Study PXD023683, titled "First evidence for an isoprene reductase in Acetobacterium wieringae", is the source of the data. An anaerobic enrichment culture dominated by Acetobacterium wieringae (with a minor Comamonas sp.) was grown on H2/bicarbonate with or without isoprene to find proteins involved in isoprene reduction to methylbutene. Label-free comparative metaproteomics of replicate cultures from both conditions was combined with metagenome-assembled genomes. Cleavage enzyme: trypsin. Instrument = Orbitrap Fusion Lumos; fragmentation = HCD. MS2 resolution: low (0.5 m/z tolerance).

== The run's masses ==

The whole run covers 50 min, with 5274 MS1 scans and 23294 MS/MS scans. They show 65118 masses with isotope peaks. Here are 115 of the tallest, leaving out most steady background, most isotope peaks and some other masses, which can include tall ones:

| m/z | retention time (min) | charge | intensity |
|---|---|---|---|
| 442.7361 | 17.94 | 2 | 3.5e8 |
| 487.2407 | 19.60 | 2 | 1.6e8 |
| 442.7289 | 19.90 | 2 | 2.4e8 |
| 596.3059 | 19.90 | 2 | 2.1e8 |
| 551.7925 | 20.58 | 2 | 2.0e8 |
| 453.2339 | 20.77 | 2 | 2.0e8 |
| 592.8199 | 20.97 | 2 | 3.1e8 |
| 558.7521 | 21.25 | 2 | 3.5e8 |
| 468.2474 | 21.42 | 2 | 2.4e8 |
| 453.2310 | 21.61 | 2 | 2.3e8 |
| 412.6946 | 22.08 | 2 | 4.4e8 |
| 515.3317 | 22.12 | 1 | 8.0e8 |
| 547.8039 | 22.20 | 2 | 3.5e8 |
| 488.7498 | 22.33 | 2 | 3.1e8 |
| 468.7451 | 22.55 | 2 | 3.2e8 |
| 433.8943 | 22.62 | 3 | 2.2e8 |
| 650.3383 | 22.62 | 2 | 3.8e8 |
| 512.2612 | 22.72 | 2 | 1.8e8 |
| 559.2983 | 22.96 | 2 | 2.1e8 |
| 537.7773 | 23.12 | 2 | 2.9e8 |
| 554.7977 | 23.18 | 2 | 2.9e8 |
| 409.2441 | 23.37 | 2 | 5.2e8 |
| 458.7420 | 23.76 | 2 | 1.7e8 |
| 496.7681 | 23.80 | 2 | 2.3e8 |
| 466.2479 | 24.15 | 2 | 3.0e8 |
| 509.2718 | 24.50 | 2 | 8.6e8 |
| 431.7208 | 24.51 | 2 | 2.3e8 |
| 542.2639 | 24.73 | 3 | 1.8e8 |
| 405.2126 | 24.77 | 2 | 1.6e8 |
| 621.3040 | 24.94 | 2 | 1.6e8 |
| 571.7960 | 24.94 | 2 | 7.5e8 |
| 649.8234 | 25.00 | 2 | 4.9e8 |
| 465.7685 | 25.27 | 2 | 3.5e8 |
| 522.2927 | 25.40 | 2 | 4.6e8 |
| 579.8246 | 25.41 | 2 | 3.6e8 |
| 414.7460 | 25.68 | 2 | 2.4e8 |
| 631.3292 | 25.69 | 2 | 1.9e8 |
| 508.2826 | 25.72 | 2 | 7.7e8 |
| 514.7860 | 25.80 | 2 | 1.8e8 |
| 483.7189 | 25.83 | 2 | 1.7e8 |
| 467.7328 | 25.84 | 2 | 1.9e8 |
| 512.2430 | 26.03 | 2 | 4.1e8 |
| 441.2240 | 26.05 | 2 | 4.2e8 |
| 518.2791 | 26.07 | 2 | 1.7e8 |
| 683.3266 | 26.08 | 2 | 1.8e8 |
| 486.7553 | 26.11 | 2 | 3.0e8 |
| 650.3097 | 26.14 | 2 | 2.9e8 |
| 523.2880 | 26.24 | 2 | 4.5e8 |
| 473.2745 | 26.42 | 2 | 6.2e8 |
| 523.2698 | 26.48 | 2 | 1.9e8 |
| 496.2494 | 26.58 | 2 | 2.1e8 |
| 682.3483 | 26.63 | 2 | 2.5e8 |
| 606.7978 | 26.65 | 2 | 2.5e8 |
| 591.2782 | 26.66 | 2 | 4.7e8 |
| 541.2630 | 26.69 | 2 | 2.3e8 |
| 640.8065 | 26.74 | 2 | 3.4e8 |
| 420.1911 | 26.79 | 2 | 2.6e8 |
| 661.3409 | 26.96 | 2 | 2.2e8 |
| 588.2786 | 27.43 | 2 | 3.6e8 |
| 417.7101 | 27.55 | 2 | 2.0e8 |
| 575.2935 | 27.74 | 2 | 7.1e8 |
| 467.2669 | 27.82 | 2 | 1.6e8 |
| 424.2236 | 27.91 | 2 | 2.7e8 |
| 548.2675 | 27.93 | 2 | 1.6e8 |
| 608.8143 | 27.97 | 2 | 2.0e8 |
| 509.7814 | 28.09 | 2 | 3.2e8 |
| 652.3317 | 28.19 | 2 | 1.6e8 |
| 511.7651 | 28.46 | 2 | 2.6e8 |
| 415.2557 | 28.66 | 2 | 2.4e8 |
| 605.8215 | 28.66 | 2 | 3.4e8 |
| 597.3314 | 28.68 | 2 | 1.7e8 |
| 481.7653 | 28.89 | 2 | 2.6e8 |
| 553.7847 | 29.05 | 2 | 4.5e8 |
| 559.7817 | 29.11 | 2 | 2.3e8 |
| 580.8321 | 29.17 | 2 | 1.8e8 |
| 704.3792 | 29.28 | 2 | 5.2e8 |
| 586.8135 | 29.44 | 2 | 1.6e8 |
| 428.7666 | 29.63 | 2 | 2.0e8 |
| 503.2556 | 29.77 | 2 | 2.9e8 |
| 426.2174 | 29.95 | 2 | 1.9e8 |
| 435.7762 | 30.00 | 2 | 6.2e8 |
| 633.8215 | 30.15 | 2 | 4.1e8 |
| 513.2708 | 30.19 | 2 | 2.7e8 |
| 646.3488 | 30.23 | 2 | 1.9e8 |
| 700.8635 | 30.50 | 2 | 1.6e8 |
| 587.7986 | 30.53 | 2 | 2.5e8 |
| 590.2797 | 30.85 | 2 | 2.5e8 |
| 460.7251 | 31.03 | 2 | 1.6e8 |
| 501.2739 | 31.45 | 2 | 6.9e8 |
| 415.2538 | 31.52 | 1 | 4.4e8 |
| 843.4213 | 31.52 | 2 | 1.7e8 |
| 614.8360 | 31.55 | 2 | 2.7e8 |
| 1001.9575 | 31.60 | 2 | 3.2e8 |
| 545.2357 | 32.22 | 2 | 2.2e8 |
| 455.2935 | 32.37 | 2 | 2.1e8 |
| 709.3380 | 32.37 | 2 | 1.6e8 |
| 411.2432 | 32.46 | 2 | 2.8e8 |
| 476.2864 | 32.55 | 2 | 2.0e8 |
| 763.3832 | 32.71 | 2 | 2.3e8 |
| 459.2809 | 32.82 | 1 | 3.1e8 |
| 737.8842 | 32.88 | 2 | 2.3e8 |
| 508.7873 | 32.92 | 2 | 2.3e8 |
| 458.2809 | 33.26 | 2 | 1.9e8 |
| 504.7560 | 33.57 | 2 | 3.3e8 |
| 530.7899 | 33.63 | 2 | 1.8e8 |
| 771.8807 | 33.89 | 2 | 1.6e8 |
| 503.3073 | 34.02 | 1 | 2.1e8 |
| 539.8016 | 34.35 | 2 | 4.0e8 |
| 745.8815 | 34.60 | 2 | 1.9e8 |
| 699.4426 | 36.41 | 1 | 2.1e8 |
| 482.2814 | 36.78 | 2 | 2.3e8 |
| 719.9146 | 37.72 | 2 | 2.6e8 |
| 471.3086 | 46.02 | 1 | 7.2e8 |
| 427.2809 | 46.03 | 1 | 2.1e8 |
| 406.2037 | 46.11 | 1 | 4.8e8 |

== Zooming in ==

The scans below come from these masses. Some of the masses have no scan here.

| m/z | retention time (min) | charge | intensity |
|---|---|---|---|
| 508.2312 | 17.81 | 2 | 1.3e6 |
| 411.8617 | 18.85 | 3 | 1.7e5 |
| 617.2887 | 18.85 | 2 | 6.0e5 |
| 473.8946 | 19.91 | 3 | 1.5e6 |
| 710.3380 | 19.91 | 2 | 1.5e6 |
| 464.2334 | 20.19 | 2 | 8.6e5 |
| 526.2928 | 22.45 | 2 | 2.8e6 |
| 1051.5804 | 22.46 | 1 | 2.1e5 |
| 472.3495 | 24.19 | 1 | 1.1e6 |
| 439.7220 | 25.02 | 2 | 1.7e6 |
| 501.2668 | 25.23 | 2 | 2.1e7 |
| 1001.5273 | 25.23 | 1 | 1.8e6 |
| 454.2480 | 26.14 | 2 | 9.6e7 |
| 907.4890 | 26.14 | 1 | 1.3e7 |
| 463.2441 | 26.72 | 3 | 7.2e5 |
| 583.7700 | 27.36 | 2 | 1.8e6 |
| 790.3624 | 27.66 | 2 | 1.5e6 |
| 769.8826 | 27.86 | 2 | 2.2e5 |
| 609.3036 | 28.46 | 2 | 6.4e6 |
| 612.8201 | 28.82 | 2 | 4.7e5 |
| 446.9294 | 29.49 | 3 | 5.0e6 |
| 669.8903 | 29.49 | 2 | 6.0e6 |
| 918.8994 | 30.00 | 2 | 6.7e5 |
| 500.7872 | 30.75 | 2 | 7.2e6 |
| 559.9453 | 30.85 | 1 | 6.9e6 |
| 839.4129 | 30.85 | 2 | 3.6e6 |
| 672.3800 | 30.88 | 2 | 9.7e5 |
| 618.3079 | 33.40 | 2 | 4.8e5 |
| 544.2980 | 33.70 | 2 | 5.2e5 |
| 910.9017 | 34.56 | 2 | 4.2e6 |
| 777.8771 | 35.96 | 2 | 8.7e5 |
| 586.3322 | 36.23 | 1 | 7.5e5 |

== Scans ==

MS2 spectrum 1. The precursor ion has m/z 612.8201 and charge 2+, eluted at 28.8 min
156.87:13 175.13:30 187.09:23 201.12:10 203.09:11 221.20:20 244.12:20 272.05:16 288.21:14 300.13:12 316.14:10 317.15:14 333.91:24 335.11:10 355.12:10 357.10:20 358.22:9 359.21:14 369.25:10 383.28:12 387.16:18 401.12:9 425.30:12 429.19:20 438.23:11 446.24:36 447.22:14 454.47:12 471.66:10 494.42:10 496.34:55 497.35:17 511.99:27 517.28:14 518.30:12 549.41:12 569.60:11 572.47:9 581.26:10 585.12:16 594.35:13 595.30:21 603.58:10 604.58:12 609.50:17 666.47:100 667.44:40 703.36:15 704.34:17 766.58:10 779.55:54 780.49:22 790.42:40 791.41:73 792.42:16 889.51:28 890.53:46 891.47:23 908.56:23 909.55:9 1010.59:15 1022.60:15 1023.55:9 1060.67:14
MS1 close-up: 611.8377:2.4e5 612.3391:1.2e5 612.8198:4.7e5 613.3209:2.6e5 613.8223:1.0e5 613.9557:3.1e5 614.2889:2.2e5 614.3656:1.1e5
Peak labels: {"y(1) or a(2)": 175.13, "b(2)": 203.09, "y(2)": 288.21, "b(3)-NH3": 300.13, "b(3)": 317.15, "y(6)²⁺": 333.91, "y(3)": 359.21, "b(4)-NH3": 429.19, "b(4)": 446.24, "b(4) M+1": 447.22, "y(4)": 496.34, "y(4) M+1": 497.35, "y(9)²⁺": 511.99, "y(10)²⁺": 569.60, "y(5)": 609.50, "y(6)": 666.47, "y(6) M+1": 667.44, "y(7)": 779.55, "y(7) M+1": 780.49, "y(8)": 908.56, "y(8) M+1": 909.55, "y(9)": 1022.60, "y(9) M+1": 1023.55}
Interpretation: SDNELGIHAIR - high, 99%

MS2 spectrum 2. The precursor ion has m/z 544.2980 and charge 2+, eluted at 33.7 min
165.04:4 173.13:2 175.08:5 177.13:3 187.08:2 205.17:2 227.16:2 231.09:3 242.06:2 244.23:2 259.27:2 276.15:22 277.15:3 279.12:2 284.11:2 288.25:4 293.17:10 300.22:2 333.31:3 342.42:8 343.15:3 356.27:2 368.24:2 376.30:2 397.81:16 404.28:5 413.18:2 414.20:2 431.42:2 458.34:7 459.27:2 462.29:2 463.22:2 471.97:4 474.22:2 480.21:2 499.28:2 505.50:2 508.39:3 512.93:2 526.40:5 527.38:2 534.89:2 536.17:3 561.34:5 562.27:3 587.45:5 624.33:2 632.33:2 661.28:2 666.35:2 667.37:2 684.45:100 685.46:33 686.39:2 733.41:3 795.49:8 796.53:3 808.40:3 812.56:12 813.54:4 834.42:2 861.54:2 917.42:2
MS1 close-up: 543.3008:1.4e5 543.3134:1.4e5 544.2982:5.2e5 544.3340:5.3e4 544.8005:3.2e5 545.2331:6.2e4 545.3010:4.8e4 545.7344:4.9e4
Peak labels: {"y(1)": 175.08, "b(3)": 276.15, "y(2)": 288.25, "y(7)-H2O²⁺": 397.81, "b(4)": 404.28, "y(4)": 458.34, "y(4) M+1": 459.27, "y(5)": 587.45, "y(6)-H2O": 666.35, "y(6)": 684.45, "y(6) M+1": 685.46, "y(7)-NH3": 795.49, "y(7)-NH3 M+1": 796.53, "y(7)": 812.56, "y(7) M+1": 813.54}
Interpretation: AGFQPEGILR - high, 99%

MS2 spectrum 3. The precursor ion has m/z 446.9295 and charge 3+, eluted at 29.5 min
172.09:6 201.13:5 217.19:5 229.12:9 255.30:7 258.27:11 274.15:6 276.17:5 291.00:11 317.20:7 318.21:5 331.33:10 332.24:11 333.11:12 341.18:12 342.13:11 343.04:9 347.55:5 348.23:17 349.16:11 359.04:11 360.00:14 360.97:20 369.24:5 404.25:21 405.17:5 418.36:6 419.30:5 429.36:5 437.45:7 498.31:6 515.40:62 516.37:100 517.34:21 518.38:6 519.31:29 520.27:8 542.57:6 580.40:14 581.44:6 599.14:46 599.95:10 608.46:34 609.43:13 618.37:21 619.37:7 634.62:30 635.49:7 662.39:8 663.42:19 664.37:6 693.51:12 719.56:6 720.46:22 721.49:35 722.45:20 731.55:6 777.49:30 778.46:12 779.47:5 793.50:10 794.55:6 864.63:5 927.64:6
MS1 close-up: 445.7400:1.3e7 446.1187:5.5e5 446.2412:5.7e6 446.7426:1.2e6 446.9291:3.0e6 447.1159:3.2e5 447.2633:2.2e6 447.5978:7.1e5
Peak labels: {"b(5)²⁺": 255.30, "y(2)-H2O": 258.27, "y(2)": 276.17, "y(3)": 333.11, "y(4)": 404.25, "y(4) M+1": 405.17, "y(5)": 519.31, "y(5) M+1": 520.27, "y(10)²⁺": 542.57, "y(11)²⁺": 599.14, "b(6)": 608.46, "b(6) M+1": 609.43, "y(6)": 618.37, "y(6) M+1": 619.37, "y(12)²⁺": 634.62, "b(7)": 721.49, "b(7) M+1": 722.45, "y(7)": 731.55, "y(9)": 927.64}
Interpretation: AAIRPVLVDAGEK - high, 99%

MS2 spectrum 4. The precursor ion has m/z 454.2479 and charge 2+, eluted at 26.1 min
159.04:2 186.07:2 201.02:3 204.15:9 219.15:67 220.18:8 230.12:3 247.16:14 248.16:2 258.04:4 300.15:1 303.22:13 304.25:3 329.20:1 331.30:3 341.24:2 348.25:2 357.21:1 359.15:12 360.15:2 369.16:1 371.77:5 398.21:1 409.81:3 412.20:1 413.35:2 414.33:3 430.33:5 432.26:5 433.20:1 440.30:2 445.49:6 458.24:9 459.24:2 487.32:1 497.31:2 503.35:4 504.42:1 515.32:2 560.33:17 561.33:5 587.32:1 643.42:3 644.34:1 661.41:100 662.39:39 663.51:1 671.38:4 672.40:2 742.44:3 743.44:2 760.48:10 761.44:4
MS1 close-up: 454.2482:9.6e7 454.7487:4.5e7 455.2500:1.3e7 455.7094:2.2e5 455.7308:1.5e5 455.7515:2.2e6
Peak labels: {"y(2)": 204.15, "a(2)": 219.15, "b(2)": 247.16, "y(3)": 303.22, "y(4)-H2O": 414.33, "y(4)": 432.26, "y(4) M+1": 433.20, "b(5)-H2O": 458.24, "b(5)-H2O M+1": 459.24, "y(5)": 503.35, "y(5) M+1": 504.42, "y(6)": 560.33, "y(6) M+1": 561.33, "y(7)-H2O": 643.42, "y(7)": 661.41, "y(7) M+1": 662.39, "y(8)-H2O": 742.44, "y(8)": 760.48, "b(8)": 761.44}
Interpretation: FVTGAEVGK - high, 99%

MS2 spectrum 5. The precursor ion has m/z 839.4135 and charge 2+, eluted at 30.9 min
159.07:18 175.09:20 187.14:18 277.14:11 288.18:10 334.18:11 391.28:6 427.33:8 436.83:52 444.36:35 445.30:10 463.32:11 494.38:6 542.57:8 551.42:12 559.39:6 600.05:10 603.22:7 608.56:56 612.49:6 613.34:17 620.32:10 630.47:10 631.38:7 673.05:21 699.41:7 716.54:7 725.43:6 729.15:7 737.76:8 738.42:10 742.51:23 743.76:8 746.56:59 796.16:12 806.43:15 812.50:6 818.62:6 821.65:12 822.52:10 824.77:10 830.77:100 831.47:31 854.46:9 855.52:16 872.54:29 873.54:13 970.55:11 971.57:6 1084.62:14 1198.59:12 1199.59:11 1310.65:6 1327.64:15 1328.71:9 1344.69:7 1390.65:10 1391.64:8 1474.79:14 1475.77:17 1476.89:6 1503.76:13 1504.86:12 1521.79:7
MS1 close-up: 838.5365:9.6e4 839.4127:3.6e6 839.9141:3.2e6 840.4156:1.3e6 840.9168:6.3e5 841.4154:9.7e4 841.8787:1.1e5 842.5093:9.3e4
Peak labels: {"a(2)": 159.07, "y(1)": 175.09, "b(2)": 187.14, "y(2)": 288.18, "b(3)": 334.18, "y(3)-NH3": 427.33, "y(7)²⁺": 436.83, "y(3)": 444.36, "b(4)": 463.32, "y(8)²⁺": 494.38, "y(9)²⁺": 551.42, "y(4)": 559.39, "y(10)²⁺": 608.56, "y(5)-H2O": 612.49, "y(5)-NH3": 613.34, "y(5)": 630.47, "y(11)²⁺": 673.05, "y(6)-NH3": 742.51, "y(12)²⁺": 746.56, "y(13)²⁺": 796.16, "b(7)": 806.43, "precursor-H2O²⁺": 830.77, "y(7)-H2O": 854.46, "y(7)-NH3": 855.52, "y(7)": 872.54, "y(7) M+1": 873.54, "y(8)-NH3": 970.55, "y(8)-NH3 M+1": 971.57, "y(9)-NH3": 1084.62, "y(10)-NH3": 1198.59, "y(10)-NH3 M+1": 1199.59, "y(11)-NH3": 1327.64, "y(11)-NH3 M+1": 1328.71, "y(11)": 1344.69, "b(12)": 1390.65, "b(12) M+1": 1391.64, "y(12)-NH3": 1474.79, "a(13)": 1475.77, "b(13)": 1503.76, "b(13) M+1": 1504.86}
Interpretation: SVFENNDLEADRLR - high, 99%

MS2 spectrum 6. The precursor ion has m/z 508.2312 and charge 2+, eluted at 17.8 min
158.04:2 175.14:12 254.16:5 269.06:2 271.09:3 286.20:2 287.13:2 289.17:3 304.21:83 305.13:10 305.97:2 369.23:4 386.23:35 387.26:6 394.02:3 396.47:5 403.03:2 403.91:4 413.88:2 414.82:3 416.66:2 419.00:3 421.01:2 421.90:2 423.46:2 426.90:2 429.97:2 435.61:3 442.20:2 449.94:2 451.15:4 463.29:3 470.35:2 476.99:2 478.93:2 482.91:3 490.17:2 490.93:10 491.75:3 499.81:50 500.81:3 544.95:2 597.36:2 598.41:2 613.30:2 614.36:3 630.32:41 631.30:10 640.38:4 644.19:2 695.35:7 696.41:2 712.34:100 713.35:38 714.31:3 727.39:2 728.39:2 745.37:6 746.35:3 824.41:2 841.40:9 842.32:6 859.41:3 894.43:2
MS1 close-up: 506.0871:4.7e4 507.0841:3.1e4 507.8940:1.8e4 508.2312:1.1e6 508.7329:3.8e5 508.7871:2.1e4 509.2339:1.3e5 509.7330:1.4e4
Peak labels: {"y(1)": 175.14, "b(2)-NH3": 254.16, "b(2)": 271.09, "y(2)": 304.21, "b(3)-NH3": 369.23, "b(3)": 386.23, "b(3) M+1": 387.26, "b(5)": 597.36, "y(5)": 630.32, "y(5) M+1": 631.30, "b(6)-NH3": 695.35, "b(6)-NH3 M+1": 696.41, "b(6)": 712.34, "b(6) M+1": 713.35, "y(6)-H2O": 727.39, "y(6)": 745.37, "y(6) M+1": 746.35, "b(7)-NH3": 824.41, "b(7)": 841.40, "b(7) M+1": 842.32}
Interpretation: NRDPNDER - high, 99%

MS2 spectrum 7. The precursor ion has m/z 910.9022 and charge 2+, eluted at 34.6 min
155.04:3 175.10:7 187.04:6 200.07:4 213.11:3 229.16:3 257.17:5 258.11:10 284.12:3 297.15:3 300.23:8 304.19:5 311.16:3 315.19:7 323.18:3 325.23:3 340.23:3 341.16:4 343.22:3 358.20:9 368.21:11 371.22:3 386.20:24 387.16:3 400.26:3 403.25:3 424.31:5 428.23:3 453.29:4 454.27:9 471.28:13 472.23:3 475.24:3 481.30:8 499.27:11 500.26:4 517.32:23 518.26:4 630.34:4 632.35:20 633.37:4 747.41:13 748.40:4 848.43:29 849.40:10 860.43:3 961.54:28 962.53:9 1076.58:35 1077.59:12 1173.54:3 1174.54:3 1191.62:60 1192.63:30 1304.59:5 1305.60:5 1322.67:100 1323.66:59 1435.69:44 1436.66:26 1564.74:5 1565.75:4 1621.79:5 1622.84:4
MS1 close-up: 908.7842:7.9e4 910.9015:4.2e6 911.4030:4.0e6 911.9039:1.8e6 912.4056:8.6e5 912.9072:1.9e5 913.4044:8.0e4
Peak labels: {"y(1)": 175.10, "b(3)": 200.07, "a(4)": 229.16, "b(4)": 257.17, "y(2)": 304.19, "a(5)": 358.20, "b(5)-H2O": 368.21, "b(5)": 386.20, "b(5) M+1": 387.16, "y(3)": 403.25, "a(6)": 471.28, "b(6)": 499.27, "y(4)": 517.32, "y(4) M+1": 518.26, "b(7)": 630.34, "y(5)": 632.35, "y(5) M+1": 633.37, "y(6)": 747.41, "y(6) M+1": 748.40, "y(7)": 848.43, "y(7) M+1": 849.40, "b(9)": 860.43, "y(8)": 961.54, "y(8) M+1": 962.53, "y(9)": 1076.58, "y(9) M+1": 1077.59, "y(10)-H2O": 1173.54, "y(10)-NH3": 1174.54, "y(10)": 1191.62, "y(10) M+1": 1192.63, "y(11)": 1322.67, "y(11) M+1": 1323.66, "y(12)": 1435.69, "y(12) M+1": 1436.66, "y(13)": 1564.74, "y(13) M+1": 1565.75, "y(14)": 1621.79, "y(14) M+1": 1622.84}
Interpretation: AGAGEIMDDLTDDNVER - high, 99%

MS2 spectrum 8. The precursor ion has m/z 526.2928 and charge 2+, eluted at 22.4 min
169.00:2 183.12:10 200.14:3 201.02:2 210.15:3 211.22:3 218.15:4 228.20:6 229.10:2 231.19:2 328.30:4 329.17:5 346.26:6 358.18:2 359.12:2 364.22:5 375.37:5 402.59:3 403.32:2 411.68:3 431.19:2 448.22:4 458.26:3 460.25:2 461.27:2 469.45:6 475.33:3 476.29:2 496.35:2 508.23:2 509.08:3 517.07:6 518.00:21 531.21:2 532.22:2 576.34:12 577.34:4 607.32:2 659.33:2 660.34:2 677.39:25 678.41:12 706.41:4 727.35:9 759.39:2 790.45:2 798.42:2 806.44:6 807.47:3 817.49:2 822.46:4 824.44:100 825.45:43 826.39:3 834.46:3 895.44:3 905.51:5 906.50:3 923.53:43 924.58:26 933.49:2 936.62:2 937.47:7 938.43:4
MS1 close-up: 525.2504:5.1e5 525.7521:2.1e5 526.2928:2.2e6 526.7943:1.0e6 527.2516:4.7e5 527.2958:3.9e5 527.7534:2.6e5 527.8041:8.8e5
Peak labels: {"b(2)-H2O": 210.15, "b(2)-NH3": 211.22, "y(2)": 218.15, "b(2)": 228.20, "y(3)-H2O": 328.30, "y(3)-NH3": 329.17, "y(3)": 346.26, "b(3)": 375.37, "y(4)": 475.33, "b(4)": 476.29, "y(5)": 576.34, "b(5)": 577.34, "y(6)": 677.39, "y(6) M+1": 678.41, "b(6)": 706.41, "y(7)": 824.44, "y(7) M+1": 825.45, "b(7)": 834.46, "y(8)": 923.53, "y(8) M+1": 924.58}
Interpretation: KVFTTEQAK - high, 99%

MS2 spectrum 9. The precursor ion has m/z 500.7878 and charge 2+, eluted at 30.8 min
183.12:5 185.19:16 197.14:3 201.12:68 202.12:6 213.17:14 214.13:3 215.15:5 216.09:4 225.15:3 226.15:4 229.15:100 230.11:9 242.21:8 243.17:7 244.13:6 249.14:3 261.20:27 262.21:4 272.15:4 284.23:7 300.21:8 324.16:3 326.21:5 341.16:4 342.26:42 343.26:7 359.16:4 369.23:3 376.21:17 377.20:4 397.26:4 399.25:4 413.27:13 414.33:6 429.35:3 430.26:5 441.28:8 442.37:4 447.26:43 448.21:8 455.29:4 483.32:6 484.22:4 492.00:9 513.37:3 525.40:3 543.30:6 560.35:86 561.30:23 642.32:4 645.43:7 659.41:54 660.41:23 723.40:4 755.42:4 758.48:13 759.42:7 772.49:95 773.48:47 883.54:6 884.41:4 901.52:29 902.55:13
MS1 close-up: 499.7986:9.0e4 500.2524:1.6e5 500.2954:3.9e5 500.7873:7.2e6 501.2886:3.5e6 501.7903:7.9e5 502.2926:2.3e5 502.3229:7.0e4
Peak labels: {"a(2)": 201.12, "b(2)": 229.15, "y(2)": 261.20, "b(3)-H2O": 324.16, "b(3)": 342.26, "y(3)-NH3": 359.16, "y(3)": 376.21, "y(3) M+1": 377.20, "a(4)": 413.27, "y(4)-NH3": 430.26, "b(4)": 441.28, "y(4)": 447.26, "y(4) M+1": 448.21, "precursor-H2O²⁺": 492.00, "y(5)-NH3": 543.30, "y(5)": 560.35, "y(5) M+1": 561.30, "y(6)": 659.41, "y(6) M+1": 660.41, "y(7)-NH3": 755.42, "y(7)": 772.49, "y(7) M+1": 773.48, "y(8)-H2O": 883.54, "y(8)": 901.52, "y(8) M+1": 902.55}
Interpretation: VELVIADNK - high, 99%

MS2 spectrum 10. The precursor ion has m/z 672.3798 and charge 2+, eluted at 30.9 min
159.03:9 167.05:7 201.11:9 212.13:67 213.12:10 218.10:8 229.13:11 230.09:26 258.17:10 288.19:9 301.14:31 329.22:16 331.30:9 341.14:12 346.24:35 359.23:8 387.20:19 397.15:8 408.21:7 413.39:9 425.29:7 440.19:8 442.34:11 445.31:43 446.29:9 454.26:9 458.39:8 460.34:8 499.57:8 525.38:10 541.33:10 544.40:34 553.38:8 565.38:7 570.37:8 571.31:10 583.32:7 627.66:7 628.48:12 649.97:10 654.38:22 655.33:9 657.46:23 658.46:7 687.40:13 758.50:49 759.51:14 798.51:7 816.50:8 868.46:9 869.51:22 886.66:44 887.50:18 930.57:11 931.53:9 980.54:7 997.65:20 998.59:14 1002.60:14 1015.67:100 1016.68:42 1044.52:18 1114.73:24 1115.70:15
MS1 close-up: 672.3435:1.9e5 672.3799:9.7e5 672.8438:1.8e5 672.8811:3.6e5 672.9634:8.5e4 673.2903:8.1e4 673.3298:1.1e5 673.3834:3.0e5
Peak labels: {"b(2)": 159.03, "y(2)-NH3": 201.11, "b(3)-H2O": 212.13, "y(2)": 218.10, "b(3)": 230.09, "a(4)": 301.14, "b(4)": 329.22, "y(4)": 346.24, "b(5)-H2O": 440.19, "y(5)": 445.31, "y(5) M+1": 446.29, "b(5)": 458.39, "y(6)": 544.40, "y(7)": 657.46, "y(7) M+1": 658.46, "b(7)": 687.40, "y(8)": 758.50, "y(8) M+1": 759.51, "y(9)-NH3": 869.51, "y(9)": 886.66, "y(9) M+1": 887.50, "b(10)-H2O": 980.54, "y(10)-H2O": 997.65, "y(10)": 1015.67, "y(10) M+1": 1016.68, "y(11)": 1114.73, "y(11) M+1": 1115.70}
Interpretation: ASAVEQTLVVGAAK - high, 99%

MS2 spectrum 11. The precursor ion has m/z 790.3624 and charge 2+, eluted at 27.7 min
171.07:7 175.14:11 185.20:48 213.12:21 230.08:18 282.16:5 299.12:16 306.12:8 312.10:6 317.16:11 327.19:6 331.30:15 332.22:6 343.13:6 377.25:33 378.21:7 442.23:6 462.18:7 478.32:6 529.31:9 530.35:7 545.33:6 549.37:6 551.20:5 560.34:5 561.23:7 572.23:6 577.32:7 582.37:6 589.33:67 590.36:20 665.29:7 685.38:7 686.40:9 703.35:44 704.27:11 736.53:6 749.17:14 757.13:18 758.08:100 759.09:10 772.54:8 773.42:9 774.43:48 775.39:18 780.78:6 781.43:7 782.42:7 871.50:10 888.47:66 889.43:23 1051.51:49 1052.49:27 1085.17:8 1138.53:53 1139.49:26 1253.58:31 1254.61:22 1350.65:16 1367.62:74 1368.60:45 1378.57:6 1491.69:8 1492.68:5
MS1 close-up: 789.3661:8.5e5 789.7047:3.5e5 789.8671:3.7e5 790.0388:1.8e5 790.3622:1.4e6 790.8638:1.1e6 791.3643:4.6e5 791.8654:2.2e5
Peak labels: {"y(1)": 175.14, "a(2)": 185.20, "b(2)": 213.12, "a(3)": 299.12, "y(2)": 306.12, "b(3)": 327.19, "y(3)": 377.25, "y(3) M+1": 378.21, "b(4)": 442.23, "b(5)": 529.31, "y(5)-NH3": 572.23, "y(5)": 589.33, "y(5) M+1": 590.36, "y(6)-H2O": 685.38, "y(6)-NH3": 686.40, "y(6)": 703.35, "y(6) M+1": 704.27, "y(7)": 774.43, "y(7) M+1": 775.39, "precursor-H2O²⁺": 781.43, "y(8)-NH3": 871.50, "y(8)": 888.47, "y(8) M+1": 889.43, "y(9)": 1051.51, "y(9) M+1": 1052.49, "y(10)": 1138.53, "y(10) M+1": 1139.49, "y(11)": 1253.58, "y(11) M+1": 1254.61, "y(12)-NH3": 1350.65, "y(12)": 1367.62, "y(12) M+1": 1368.60}
Interpretation: VINDSYNANPDAMR - high, 99%

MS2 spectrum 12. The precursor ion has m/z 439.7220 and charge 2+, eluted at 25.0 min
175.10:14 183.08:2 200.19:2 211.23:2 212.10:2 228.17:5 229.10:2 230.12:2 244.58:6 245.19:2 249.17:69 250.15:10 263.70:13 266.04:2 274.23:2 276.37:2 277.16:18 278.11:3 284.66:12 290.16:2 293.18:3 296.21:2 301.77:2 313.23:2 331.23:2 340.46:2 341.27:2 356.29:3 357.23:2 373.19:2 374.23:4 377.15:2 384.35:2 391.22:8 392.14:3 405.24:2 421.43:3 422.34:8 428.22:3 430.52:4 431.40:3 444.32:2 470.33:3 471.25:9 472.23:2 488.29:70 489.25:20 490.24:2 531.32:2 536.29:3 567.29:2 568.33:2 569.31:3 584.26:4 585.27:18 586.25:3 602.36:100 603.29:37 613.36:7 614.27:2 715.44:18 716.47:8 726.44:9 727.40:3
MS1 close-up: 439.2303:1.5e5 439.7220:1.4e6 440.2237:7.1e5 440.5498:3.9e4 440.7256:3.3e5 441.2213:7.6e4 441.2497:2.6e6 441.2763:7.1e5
Peak labels: {"y(1)": 175.10, "a(2)": 249.17, "b(2)": 277.16, "y(2)": 290.16, "b(4)-NH3 or y(4)-NH3": 471.25, "y(4)": 488.29, "y(4) M+1": 489.25, "y(5)-H2O": 584.26, "y(5)-NH3": 585.27, "y(5)-NH3 M+1": 586.25, "y(5)": 602.36, "y(5) M+1": 603.29, "y(6)": 715.44, "y(6) M+1": 716.47}
Interpretation: YLNPTDR - high, 99%

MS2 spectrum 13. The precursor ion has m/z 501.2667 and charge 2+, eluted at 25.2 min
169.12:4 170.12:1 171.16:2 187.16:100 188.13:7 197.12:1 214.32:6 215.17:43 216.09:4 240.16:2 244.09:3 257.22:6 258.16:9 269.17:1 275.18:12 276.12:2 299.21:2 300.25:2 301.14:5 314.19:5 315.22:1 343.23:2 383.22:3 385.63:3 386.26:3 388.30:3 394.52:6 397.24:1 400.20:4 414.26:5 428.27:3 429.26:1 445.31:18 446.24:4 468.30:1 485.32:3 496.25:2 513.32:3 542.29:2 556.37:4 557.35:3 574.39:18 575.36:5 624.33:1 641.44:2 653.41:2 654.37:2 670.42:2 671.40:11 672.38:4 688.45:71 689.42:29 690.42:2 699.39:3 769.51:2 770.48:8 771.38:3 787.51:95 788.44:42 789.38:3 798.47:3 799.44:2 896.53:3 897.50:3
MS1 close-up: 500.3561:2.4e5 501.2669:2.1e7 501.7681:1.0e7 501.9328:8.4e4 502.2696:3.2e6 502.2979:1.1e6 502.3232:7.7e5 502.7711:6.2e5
Peak labels: {"a(2)": 187.16, "b(2)": 215.17, "y(2)-H2O": 257.22, "y(2)-NH3": 258.16, "y(2)": 275.18, "b(3)": 314.19, "y(3)": 388.30, "y(4)": 445.31, "y(4) M+1": 446.24, "y(5)-H2O": 556.37, "y(5)": 574.39, "y(5) M+1": 575.36, "y(6)-NH3": 671.40, "y(6)-NH3 M+1": 672.38, "y(6)": 688.45, "y(6) M+1": 689.42, "a(7)": 699.39, "y(7)-H2O": 769.51, "y(7)-NH3": 770.48, "y(7)-NH3 M+1": 771.38, "y(7)": 787.51, "y(7) M+1": 788.44}
Interpretation: DVVNEGIQK - high, 99%

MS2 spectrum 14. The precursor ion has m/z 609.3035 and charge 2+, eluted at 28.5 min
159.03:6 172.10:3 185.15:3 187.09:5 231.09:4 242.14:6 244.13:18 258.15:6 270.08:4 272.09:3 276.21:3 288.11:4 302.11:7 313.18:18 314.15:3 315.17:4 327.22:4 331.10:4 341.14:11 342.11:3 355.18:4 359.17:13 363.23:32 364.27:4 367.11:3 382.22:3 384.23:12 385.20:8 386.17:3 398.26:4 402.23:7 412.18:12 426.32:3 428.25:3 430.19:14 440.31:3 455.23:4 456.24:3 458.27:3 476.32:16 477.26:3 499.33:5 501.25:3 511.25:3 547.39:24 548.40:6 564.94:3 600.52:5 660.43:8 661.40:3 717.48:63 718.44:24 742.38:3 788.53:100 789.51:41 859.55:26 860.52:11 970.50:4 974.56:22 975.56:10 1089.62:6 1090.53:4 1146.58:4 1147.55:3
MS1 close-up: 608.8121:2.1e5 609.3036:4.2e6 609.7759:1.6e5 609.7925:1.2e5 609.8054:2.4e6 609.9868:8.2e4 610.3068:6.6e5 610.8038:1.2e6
Peak labels: {"b(3)": 244.13, "y(2)-H2O": 258.15, "y(2)": 276.21, "b(4)-H2O": 341.14, "b(4)": 359.17, "y(3)": 363.23, "y(3) M+1": 364.27, "a(5)": 402.23, "b(5)-H2O": 412.18, "b(5)": 430.19, "y(4)-H2O": 458.27, "y(4)": 476.32, "y(4) M+1": 477.26, "b(6)": 501.25, "y(5)": 547.39, "y(5) M+1": 548.40, "y(6)": 660.43, "y(6) M+1": 661.40, "y(7)": 717.48, "y(7) M+1": 718.44, "b(9)": 742.38, "y(8)": 788.53, "y(8) M+1": 789.51, "y(9)": 859.55, "y(9) M+1": 860.52, "y(10)": 974.56, "y(10) M+1": 975.56, "y(11)": 1089.62, "y(11) M+1": 1090.53, "y(12)": 1146.58, "y(12) M+1": 1147.55}
Interpretation: AGDN[+0.9840]AAGLAISEK - high, 99%

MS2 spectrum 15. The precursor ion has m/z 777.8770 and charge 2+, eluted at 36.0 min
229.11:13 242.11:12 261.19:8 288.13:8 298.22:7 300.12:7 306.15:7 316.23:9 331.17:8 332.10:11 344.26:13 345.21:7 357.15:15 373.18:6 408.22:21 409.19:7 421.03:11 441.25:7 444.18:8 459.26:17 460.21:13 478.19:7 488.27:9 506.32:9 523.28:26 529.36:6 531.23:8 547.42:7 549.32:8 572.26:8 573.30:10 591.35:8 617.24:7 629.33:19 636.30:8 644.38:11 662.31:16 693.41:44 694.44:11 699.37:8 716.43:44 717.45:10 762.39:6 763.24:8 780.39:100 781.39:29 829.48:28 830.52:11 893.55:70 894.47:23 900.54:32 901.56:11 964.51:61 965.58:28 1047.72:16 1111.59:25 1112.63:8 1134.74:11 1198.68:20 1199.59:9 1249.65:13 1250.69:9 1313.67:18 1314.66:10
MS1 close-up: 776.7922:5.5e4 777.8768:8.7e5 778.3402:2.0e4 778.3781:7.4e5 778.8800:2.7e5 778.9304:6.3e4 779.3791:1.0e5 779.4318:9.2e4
Peak labels: {"b(3)": 242.11, "y(2)": 261.19, "b(4)": 357.15, "y(3)": 408.22, "y(3) M+1": 409.19, "b(5)": 444.18, "y(4)-NH3": 506.32, "y(4)": 523.28, "y(10)-H2O²⁺": 547.42, "b(6)-H2O": 573.30, "b(6)": 591.35, "y(5)": 636.30, "b(7)-H2O": 644.38, "b(7)": 662.31, "y(6)": 693.41, "y(6) M+1": 694.44, "y(7)-H2O": 762.39, "y(7)": 780.39, "y(7) M+1": 781.39, "y(8)": 893.55, "y(8) M+1": 894.47, "y(9)": 964.51, "y(9) M+1": 965.58, "y(10)": 1111.59, "y(10) M+1": 1112.63, "y(11)": 1198.68, "y(11) M+1": 1199.59, "y(12)": 1313.67, "y(12) M+1": 1314.66}
Interpretation: GALDSFAISGIDM[+15.9949]NK - high, 99%

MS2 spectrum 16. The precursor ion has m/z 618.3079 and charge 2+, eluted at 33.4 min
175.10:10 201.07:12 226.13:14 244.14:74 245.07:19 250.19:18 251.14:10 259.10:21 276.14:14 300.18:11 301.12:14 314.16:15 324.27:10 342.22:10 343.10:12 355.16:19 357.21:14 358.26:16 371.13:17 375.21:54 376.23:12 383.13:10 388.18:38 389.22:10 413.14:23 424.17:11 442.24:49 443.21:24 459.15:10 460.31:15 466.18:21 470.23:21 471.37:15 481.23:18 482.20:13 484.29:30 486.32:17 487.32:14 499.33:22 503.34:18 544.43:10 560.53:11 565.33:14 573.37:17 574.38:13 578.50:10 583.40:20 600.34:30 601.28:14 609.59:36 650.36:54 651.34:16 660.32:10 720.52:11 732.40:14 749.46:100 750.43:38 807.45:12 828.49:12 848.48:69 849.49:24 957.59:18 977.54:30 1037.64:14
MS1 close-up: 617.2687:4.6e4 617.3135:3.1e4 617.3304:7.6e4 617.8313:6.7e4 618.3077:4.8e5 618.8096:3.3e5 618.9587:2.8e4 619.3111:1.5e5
Peak labels: {"y(2)": 244.14, "b(3)": 259.10, "y(3)-H2O": 357.21, "b(4)-NH3": 371.13, "y(3)": 375.21, "y(3) M+1": 376.23, "b(4)": 388.18, "b(4) M+1": 389.22, "b(5)-NH3": 470.23, "y(4)-NH3": 486.32, "y(4)": 503.34, "precursor-H2O²⁺": 609.59, "y(5)": 650.36, "y(5) M+1": 651.34, "y(6)-NH3": 732.40, "y(6)": 749.46, "y(6) M+1": 750.43, "y(7)": 848.48, "y(7) M+1": 849.49, "y(8)": 977.54}
Interpretation: SGNEVVFQMPK - high, 99%

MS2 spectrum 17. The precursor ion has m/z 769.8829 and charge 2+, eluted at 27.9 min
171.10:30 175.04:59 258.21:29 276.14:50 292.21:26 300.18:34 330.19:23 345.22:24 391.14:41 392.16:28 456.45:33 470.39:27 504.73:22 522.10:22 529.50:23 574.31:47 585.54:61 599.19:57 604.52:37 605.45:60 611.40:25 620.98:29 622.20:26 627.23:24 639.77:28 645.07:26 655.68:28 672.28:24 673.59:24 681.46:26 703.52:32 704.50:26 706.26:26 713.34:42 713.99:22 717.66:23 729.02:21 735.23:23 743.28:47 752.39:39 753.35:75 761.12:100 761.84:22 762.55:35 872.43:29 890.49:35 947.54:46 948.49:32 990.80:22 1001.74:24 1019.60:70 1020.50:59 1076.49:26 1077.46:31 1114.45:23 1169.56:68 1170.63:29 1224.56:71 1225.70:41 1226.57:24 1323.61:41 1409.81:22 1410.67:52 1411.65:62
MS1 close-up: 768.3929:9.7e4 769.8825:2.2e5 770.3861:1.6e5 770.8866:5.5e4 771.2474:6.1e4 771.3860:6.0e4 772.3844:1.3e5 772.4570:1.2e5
Peak labels: {"y(2)-H2O": 258.21, "y(2)": 276.14, "y(3)": 391.14, "y(10)²⁺": 574.31, "y(5)": 605.45, "y(12)²⁺": 713.34, "precursor-H2O²⁺": 761.12, "y(8)-H2O": 872.43, "y(8)": 890.49, "y(9)": 1019.60}
Interpretation: IDYKEEGVTIDEK - high, 99%

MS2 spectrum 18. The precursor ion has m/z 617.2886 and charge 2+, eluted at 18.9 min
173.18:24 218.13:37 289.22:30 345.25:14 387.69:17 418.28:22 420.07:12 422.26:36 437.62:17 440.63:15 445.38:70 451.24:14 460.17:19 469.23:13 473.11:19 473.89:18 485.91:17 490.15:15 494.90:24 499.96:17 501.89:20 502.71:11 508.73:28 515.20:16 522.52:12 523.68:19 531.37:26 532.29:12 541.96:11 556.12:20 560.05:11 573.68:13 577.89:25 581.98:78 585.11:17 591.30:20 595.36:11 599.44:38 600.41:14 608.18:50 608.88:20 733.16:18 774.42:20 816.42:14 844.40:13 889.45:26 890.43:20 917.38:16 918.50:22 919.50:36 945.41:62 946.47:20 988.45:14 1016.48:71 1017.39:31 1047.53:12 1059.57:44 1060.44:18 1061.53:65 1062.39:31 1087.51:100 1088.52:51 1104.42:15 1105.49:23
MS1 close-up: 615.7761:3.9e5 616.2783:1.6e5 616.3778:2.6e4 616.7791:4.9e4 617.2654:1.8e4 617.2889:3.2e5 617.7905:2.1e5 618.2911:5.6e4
Peak labels: {"b(2)": 173.18, "y(2)": 218.13, "y(3)": 289.22, "b(4)": 345.25, "y(4)": 418.28, "y(8)²⁺": 445.38, "b(5)": 460.17, "y(10)²⁺": 531.37, "y(11)²⁺": 581.98, "precursor-H2O²⁺": 608.18, "y(7)": 774.42, "b(8)": 816.42, "y(8)": 889.45, "b(9)": 945.41, "b(9) M+1": 946.47, "a(10)": 988.45, "b(10)": 1016.48, "b(10) M+1": 1017.39, "y(10)": 1061.53, "y(10) M+1": 1062.39, "b(11)": 1087.51, "b(11) M+1": 1088.52}
Interpretation: ATGDN[+0.9840]RAEEAAK - high, 99%

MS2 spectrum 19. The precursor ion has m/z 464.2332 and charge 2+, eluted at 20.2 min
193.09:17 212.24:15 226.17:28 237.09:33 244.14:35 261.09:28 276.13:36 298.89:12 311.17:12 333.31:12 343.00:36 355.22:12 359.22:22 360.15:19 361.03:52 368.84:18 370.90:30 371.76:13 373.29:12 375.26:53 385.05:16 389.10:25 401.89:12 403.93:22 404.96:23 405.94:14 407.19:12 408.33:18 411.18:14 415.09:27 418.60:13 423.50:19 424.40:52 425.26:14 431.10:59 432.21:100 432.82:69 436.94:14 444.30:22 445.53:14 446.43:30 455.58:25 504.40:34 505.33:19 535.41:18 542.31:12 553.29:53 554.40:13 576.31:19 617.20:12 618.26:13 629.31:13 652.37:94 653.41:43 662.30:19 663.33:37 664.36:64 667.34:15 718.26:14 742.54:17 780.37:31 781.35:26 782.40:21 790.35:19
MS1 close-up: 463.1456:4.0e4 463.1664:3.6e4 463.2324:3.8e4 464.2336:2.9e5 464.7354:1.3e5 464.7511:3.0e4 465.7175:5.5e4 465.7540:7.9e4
Peak labels: {"y(2)": 261.09, "b(2)": 276.13, "b(3)": 375.26, "y(3)-NH3": 407.19, "y(3)": 424.40, "y(3) M+1": 425.26, "b(4)": 504.40, "y(4)": 553.29, "y(4) M+1": 554.40, "y(5)": 652.37, "y(5) M+1": 653.41, "b(5)": 667.34, "y(6)": 780.37}
Interpretation: M[+15.9949]KVEYNK - high, 99%

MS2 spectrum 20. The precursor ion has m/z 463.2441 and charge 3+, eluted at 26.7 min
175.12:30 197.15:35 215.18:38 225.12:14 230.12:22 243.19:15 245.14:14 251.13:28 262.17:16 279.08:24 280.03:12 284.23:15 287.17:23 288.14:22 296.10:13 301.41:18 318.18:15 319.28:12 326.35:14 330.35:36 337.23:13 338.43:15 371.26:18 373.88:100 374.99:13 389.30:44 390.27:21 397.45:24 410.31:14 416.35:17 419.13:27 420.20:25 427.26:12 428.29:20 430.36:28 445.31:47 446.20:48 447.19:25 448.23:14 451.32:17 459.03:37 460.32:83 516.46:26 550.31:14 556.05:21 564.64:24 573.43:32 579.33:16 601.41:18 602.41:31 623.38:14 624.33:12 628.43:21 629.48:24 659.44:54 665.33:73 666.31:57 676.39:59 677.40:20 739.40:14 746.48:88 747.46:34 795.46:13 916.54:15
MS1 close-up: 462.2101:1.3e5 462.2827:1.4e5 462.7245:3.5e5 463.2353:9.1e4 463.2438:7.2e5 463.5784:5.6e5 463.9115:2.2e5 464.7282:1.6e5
Peak labels: {"y(1)": 175.12, "a(2)": 215.18, "b(2)-H2O": 225.12, "b(2)": 243.19, "y(6)²⁺": 330.35, "y(7)²⁺": 373.88, "y(3)": 416.35, "y(8)²⁺": 430.36, "y(9)²⁺": 459.03, "y(10)²⁺": 516.46, "y(11)²⁺": 573.43, "y(5)": 602.41, "y(6)": 659.44, "y(7)": 746.48, "y(7) M+1": 747.46, "y(9)": 916.54}
Interpretation: ELNDGLSGGEIKR - high, 99%

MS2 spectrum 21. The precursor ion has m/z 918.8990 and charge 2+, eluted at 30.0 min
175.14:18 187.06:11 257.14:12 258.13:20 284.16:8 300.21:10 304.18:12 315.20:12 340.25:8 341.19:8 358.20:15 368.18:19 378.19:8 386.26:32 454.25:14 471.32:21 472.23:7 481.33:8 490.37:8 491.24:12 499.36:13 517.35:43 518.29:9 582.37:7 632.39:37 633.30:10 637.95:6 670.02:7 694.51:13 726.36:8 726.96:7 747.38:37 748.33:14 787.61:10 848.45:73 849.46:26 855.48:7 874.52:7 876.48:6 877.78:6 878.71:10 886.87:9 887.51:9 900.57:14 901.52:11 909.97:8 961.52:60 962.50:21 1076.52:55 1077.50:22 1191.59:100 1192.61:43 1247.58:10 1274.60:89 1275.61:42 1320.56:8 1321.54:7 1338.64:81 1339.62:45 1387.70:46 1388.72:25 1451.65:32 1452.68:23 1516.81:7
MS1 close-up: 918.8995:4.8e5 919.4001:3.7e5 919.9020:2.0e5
Compared with scan 7, the neutral mass is about 15.99 Da heavier. The peaks in common include that scan's y(2), y(4), y(5), y(6), y(7), y(8), y(9) and y(10). Shifted by that mass: that scan's b(9) to 876.48, y(11) to 1338.64, y(12) to 1451.65.
Peak labels: {"y(1)": 175.14, "b(4)": 257.14, "y(2)": 304.18, "a(5)": 358.20, "b(5)-H2O": 368.18, "b(5)": 386.26, "a(6)": 471.32, "b(6)": 499.36, "y(4)": 517.35, "y(4) M+1": 518.29, "y(5)": 632.39, "y(5) M+1": 633.30, "y(11)²⁺": 670.02, "y(12)²⁺": 726.36, "y(6)": 747.38, "y(6) M+1": 748.33, "y(7)": 848.45, "y(7) M+1": 849.46, "y(16)-H2O²⁺": 874.52, "b(9)": 876.48, "precursor-H2O²⁺": 909.97, "y(8)": 961.52, "y(8) M+1": 962.50, "y(9)": 1076.52, "y(9) M+1": 1077.50, "y(10)": 1191.59, "y(10) M+1": 1192.61, "b(13)": 1320.56, "y(11)": 1338.64, "y(11) M+1": 1339.62, "y(12)": 1451.65, "y(12) M+1": 1452.68, "b(15)-NH3": 1516.81}
Interpretation: AGAGEIM[+15.9949]DDLTDDNVER - high, 99%

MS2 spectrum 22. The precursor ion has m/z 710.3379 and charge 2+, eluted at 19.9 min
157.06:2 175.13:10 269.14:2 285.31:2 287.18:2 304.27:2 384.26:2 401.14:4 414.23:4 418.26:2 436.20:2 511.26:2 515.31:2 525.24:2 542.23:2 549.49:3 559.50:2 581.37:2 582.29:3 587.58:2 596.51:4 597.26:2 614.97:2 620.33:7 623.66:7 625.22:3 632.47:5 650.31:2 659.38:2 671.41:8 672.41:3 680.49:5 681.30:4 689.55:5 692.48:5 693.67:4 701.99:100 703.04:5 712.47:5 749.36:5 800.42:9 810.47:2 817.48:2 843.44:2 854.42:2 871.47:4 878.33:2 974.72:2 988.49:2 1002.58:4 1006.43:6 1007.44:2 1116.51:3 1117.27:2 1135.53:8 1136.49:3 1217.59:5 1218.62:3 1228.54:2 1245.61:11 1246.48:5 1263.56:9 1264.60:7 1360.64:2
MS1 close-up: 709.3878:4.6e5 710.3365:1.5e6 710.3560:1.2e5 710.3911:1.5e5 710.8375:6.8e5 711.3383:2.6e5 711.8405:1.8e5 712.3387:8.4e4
Peak labels: {"y(1)": 175.13, "y(2)-NH3": 287.18, "y(2)": 304.27, "b(3)": 414.23, "y(3)": 418.26, "b(4)": 542.23, "y(5)": 620.33, "y(10)²⁺": 632.47, "b(5)": 671.41, "b(5) M+1": 672.41, "y(6)": 749.36, "b(6)": 800.42, "a(7)": 843.44, "b(7)-NH3": 854.42, "b(7)": 871.47, "y(8)-H2O": 988.49, "b(8)": 1002.58, "y(8)": 1006.43, "y(8) M+1": 1007.44, "b(9)": 1116.51, "y(9)": 1135.53, "y(9) M+1": 1136.49, "a(10)": 1217.59, "b(10)-NH3": 1228.54, "b(10)": 1245.61, "y(10)": 1263.56, "y(10) M+1": 1264.60}
Interpretation: RKEQEEAMNER - high, 99%

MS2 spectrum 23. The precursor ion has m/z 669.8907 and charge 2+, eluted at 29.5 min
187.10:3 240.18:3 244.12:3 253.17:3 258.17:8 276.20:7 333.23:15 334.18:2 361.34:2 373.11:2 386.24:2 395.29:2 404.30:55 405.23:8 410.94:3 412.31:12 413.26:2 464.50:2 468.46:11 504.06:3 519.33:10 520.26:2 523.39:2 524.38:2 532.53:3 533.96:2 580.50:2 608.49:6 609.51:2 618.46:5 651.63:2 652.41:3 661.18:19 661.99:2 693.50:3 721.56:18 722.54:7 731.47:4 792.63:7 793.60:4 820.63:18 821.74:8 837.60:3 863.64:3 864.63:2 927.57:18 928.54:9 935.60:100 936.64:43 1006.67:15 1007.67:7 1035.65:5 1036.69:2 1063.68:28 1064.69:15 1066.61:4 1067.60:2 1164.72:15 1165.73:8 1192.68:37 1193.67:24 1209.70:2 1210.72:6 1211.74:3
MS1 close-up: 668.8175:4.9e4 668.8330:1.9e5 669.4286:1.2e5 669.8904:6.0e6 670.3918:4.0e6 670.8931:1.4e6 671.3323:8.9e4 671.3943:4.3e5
The same neutral mass as scan 3, in a different charge state and at about the same time. Recurring here: that scan's b(7), y(2), y(3), y(4), y(5), y(6), y(7) and y(9).
Peak labels: {"y(2)-H2O": 258.17, "y(2)": 276.20, "y(3)": 333.23, "y(4)-H2O": 386.24, "b(4)-NH3": 395.29, "y(4)": 404.30, "y(4) M+1": 405.23, "b(4)": 412.31, "b(4) M+1": 413.26, "y(9)²⁺": 464.50, "b(9)²⁺": 468.46, "y(5)": 519.33, "y(5) M+1": 520.26, "a(6)": 580.50, "b(6)": 608.49, "b(6) M+1": 609.51, "y(6)": 618.46, "precursor-H2O²⁺": 661.18, "a(7)": 693.50, "b(7)": 721.56, "b(7) M+1": 722.54, "y(7)": 731.47, "a(8)": 792.63, "b(8)": 820.63, "b(8) M+1": 821.74, "y(9)": 927.57, "y(9) M+1": 928.54, "b(9)": 935.60, "b(9) M+1": 936.64, "b(10)": 1006.67, "b(10) M+1": 1007.67, "a(11)": 1035.65, "b(11)": 1063.68, "b(11) M+1": 1064.69, "y(10)-NH3": 1066.61, "y(10)-NH3 M+1": 1067.60, "a(12)": 1164.72, "b(12)": 1192.68, "b(12) M+1": 1193.67}
Interpretation: AAIRPVLVDAGEK - high, 99%

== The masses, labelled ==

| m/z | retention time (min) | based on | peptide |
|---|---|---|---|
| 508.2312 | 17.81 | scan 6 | NRDPNDER |
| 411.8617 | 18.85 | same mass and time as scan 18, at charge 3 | ATGDN[+0.9840]RAEEAAK |
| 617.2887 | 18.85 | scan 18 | ATGDN[+0.9840]RAEEAAK |
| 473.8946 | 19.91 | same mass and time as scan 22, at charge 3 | RKEQEEAMNER |
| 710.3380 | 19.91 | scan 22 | RKEQEEAMNER |
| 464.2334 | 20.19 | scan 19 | M[+15.9949]KVEYNK |
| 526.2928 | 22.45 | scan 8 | KVFTTEQAK |
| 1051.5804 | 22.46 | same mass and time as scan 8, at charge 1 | KVFTTEQAK |
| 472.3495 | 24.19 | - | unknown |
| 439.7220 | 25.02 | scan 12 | YLNPTDR |
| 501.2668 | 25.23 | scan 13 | DVVNEGIQK |
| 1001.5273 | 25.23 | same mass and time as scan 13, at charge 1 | DVVNEGIQK |
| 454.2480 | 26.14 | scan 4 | FVTGAEVGK |
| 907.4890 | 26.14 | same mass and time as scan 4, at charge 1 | FVTGAEVGK |
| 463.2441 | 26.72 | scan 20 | ELNDGLSGGEIKR |
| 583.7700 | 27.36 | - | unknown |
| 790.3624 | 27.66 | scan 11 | VINDSYNANPDAMR |
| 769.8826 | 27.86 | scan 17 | IDYKEEGVTIDEK |
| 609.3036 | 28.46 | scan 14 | AGDN[+0.9840]AAGLAISEK |
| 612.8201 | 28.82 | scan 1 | SDNELGIHAIR |
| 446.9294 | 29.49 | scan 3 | AAIRPVLVDAGEK |
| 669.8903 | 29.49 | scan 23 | AAIRPVLVDAGEK |
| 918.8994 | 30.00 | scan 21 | AGAGEIM[+15.9949]DDLTDDNVER |
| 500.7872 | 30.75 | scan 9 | VELVIADNK |
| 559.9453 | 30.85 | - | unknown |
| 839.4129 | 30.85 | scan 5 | SVFENNDLEADRLR |
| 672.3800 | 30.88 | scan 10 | ASAVEQTLVVGAAK |
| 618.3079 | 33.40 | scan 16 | SGNEVVFQMPK |
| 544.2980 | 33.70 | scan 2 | AGFQPEGILR |
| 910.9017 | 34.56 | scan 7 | AGAGEIMDDLTDDNVER |
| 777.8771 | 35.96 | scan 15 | GALDSFAISGIDM[+15.9949]NK |
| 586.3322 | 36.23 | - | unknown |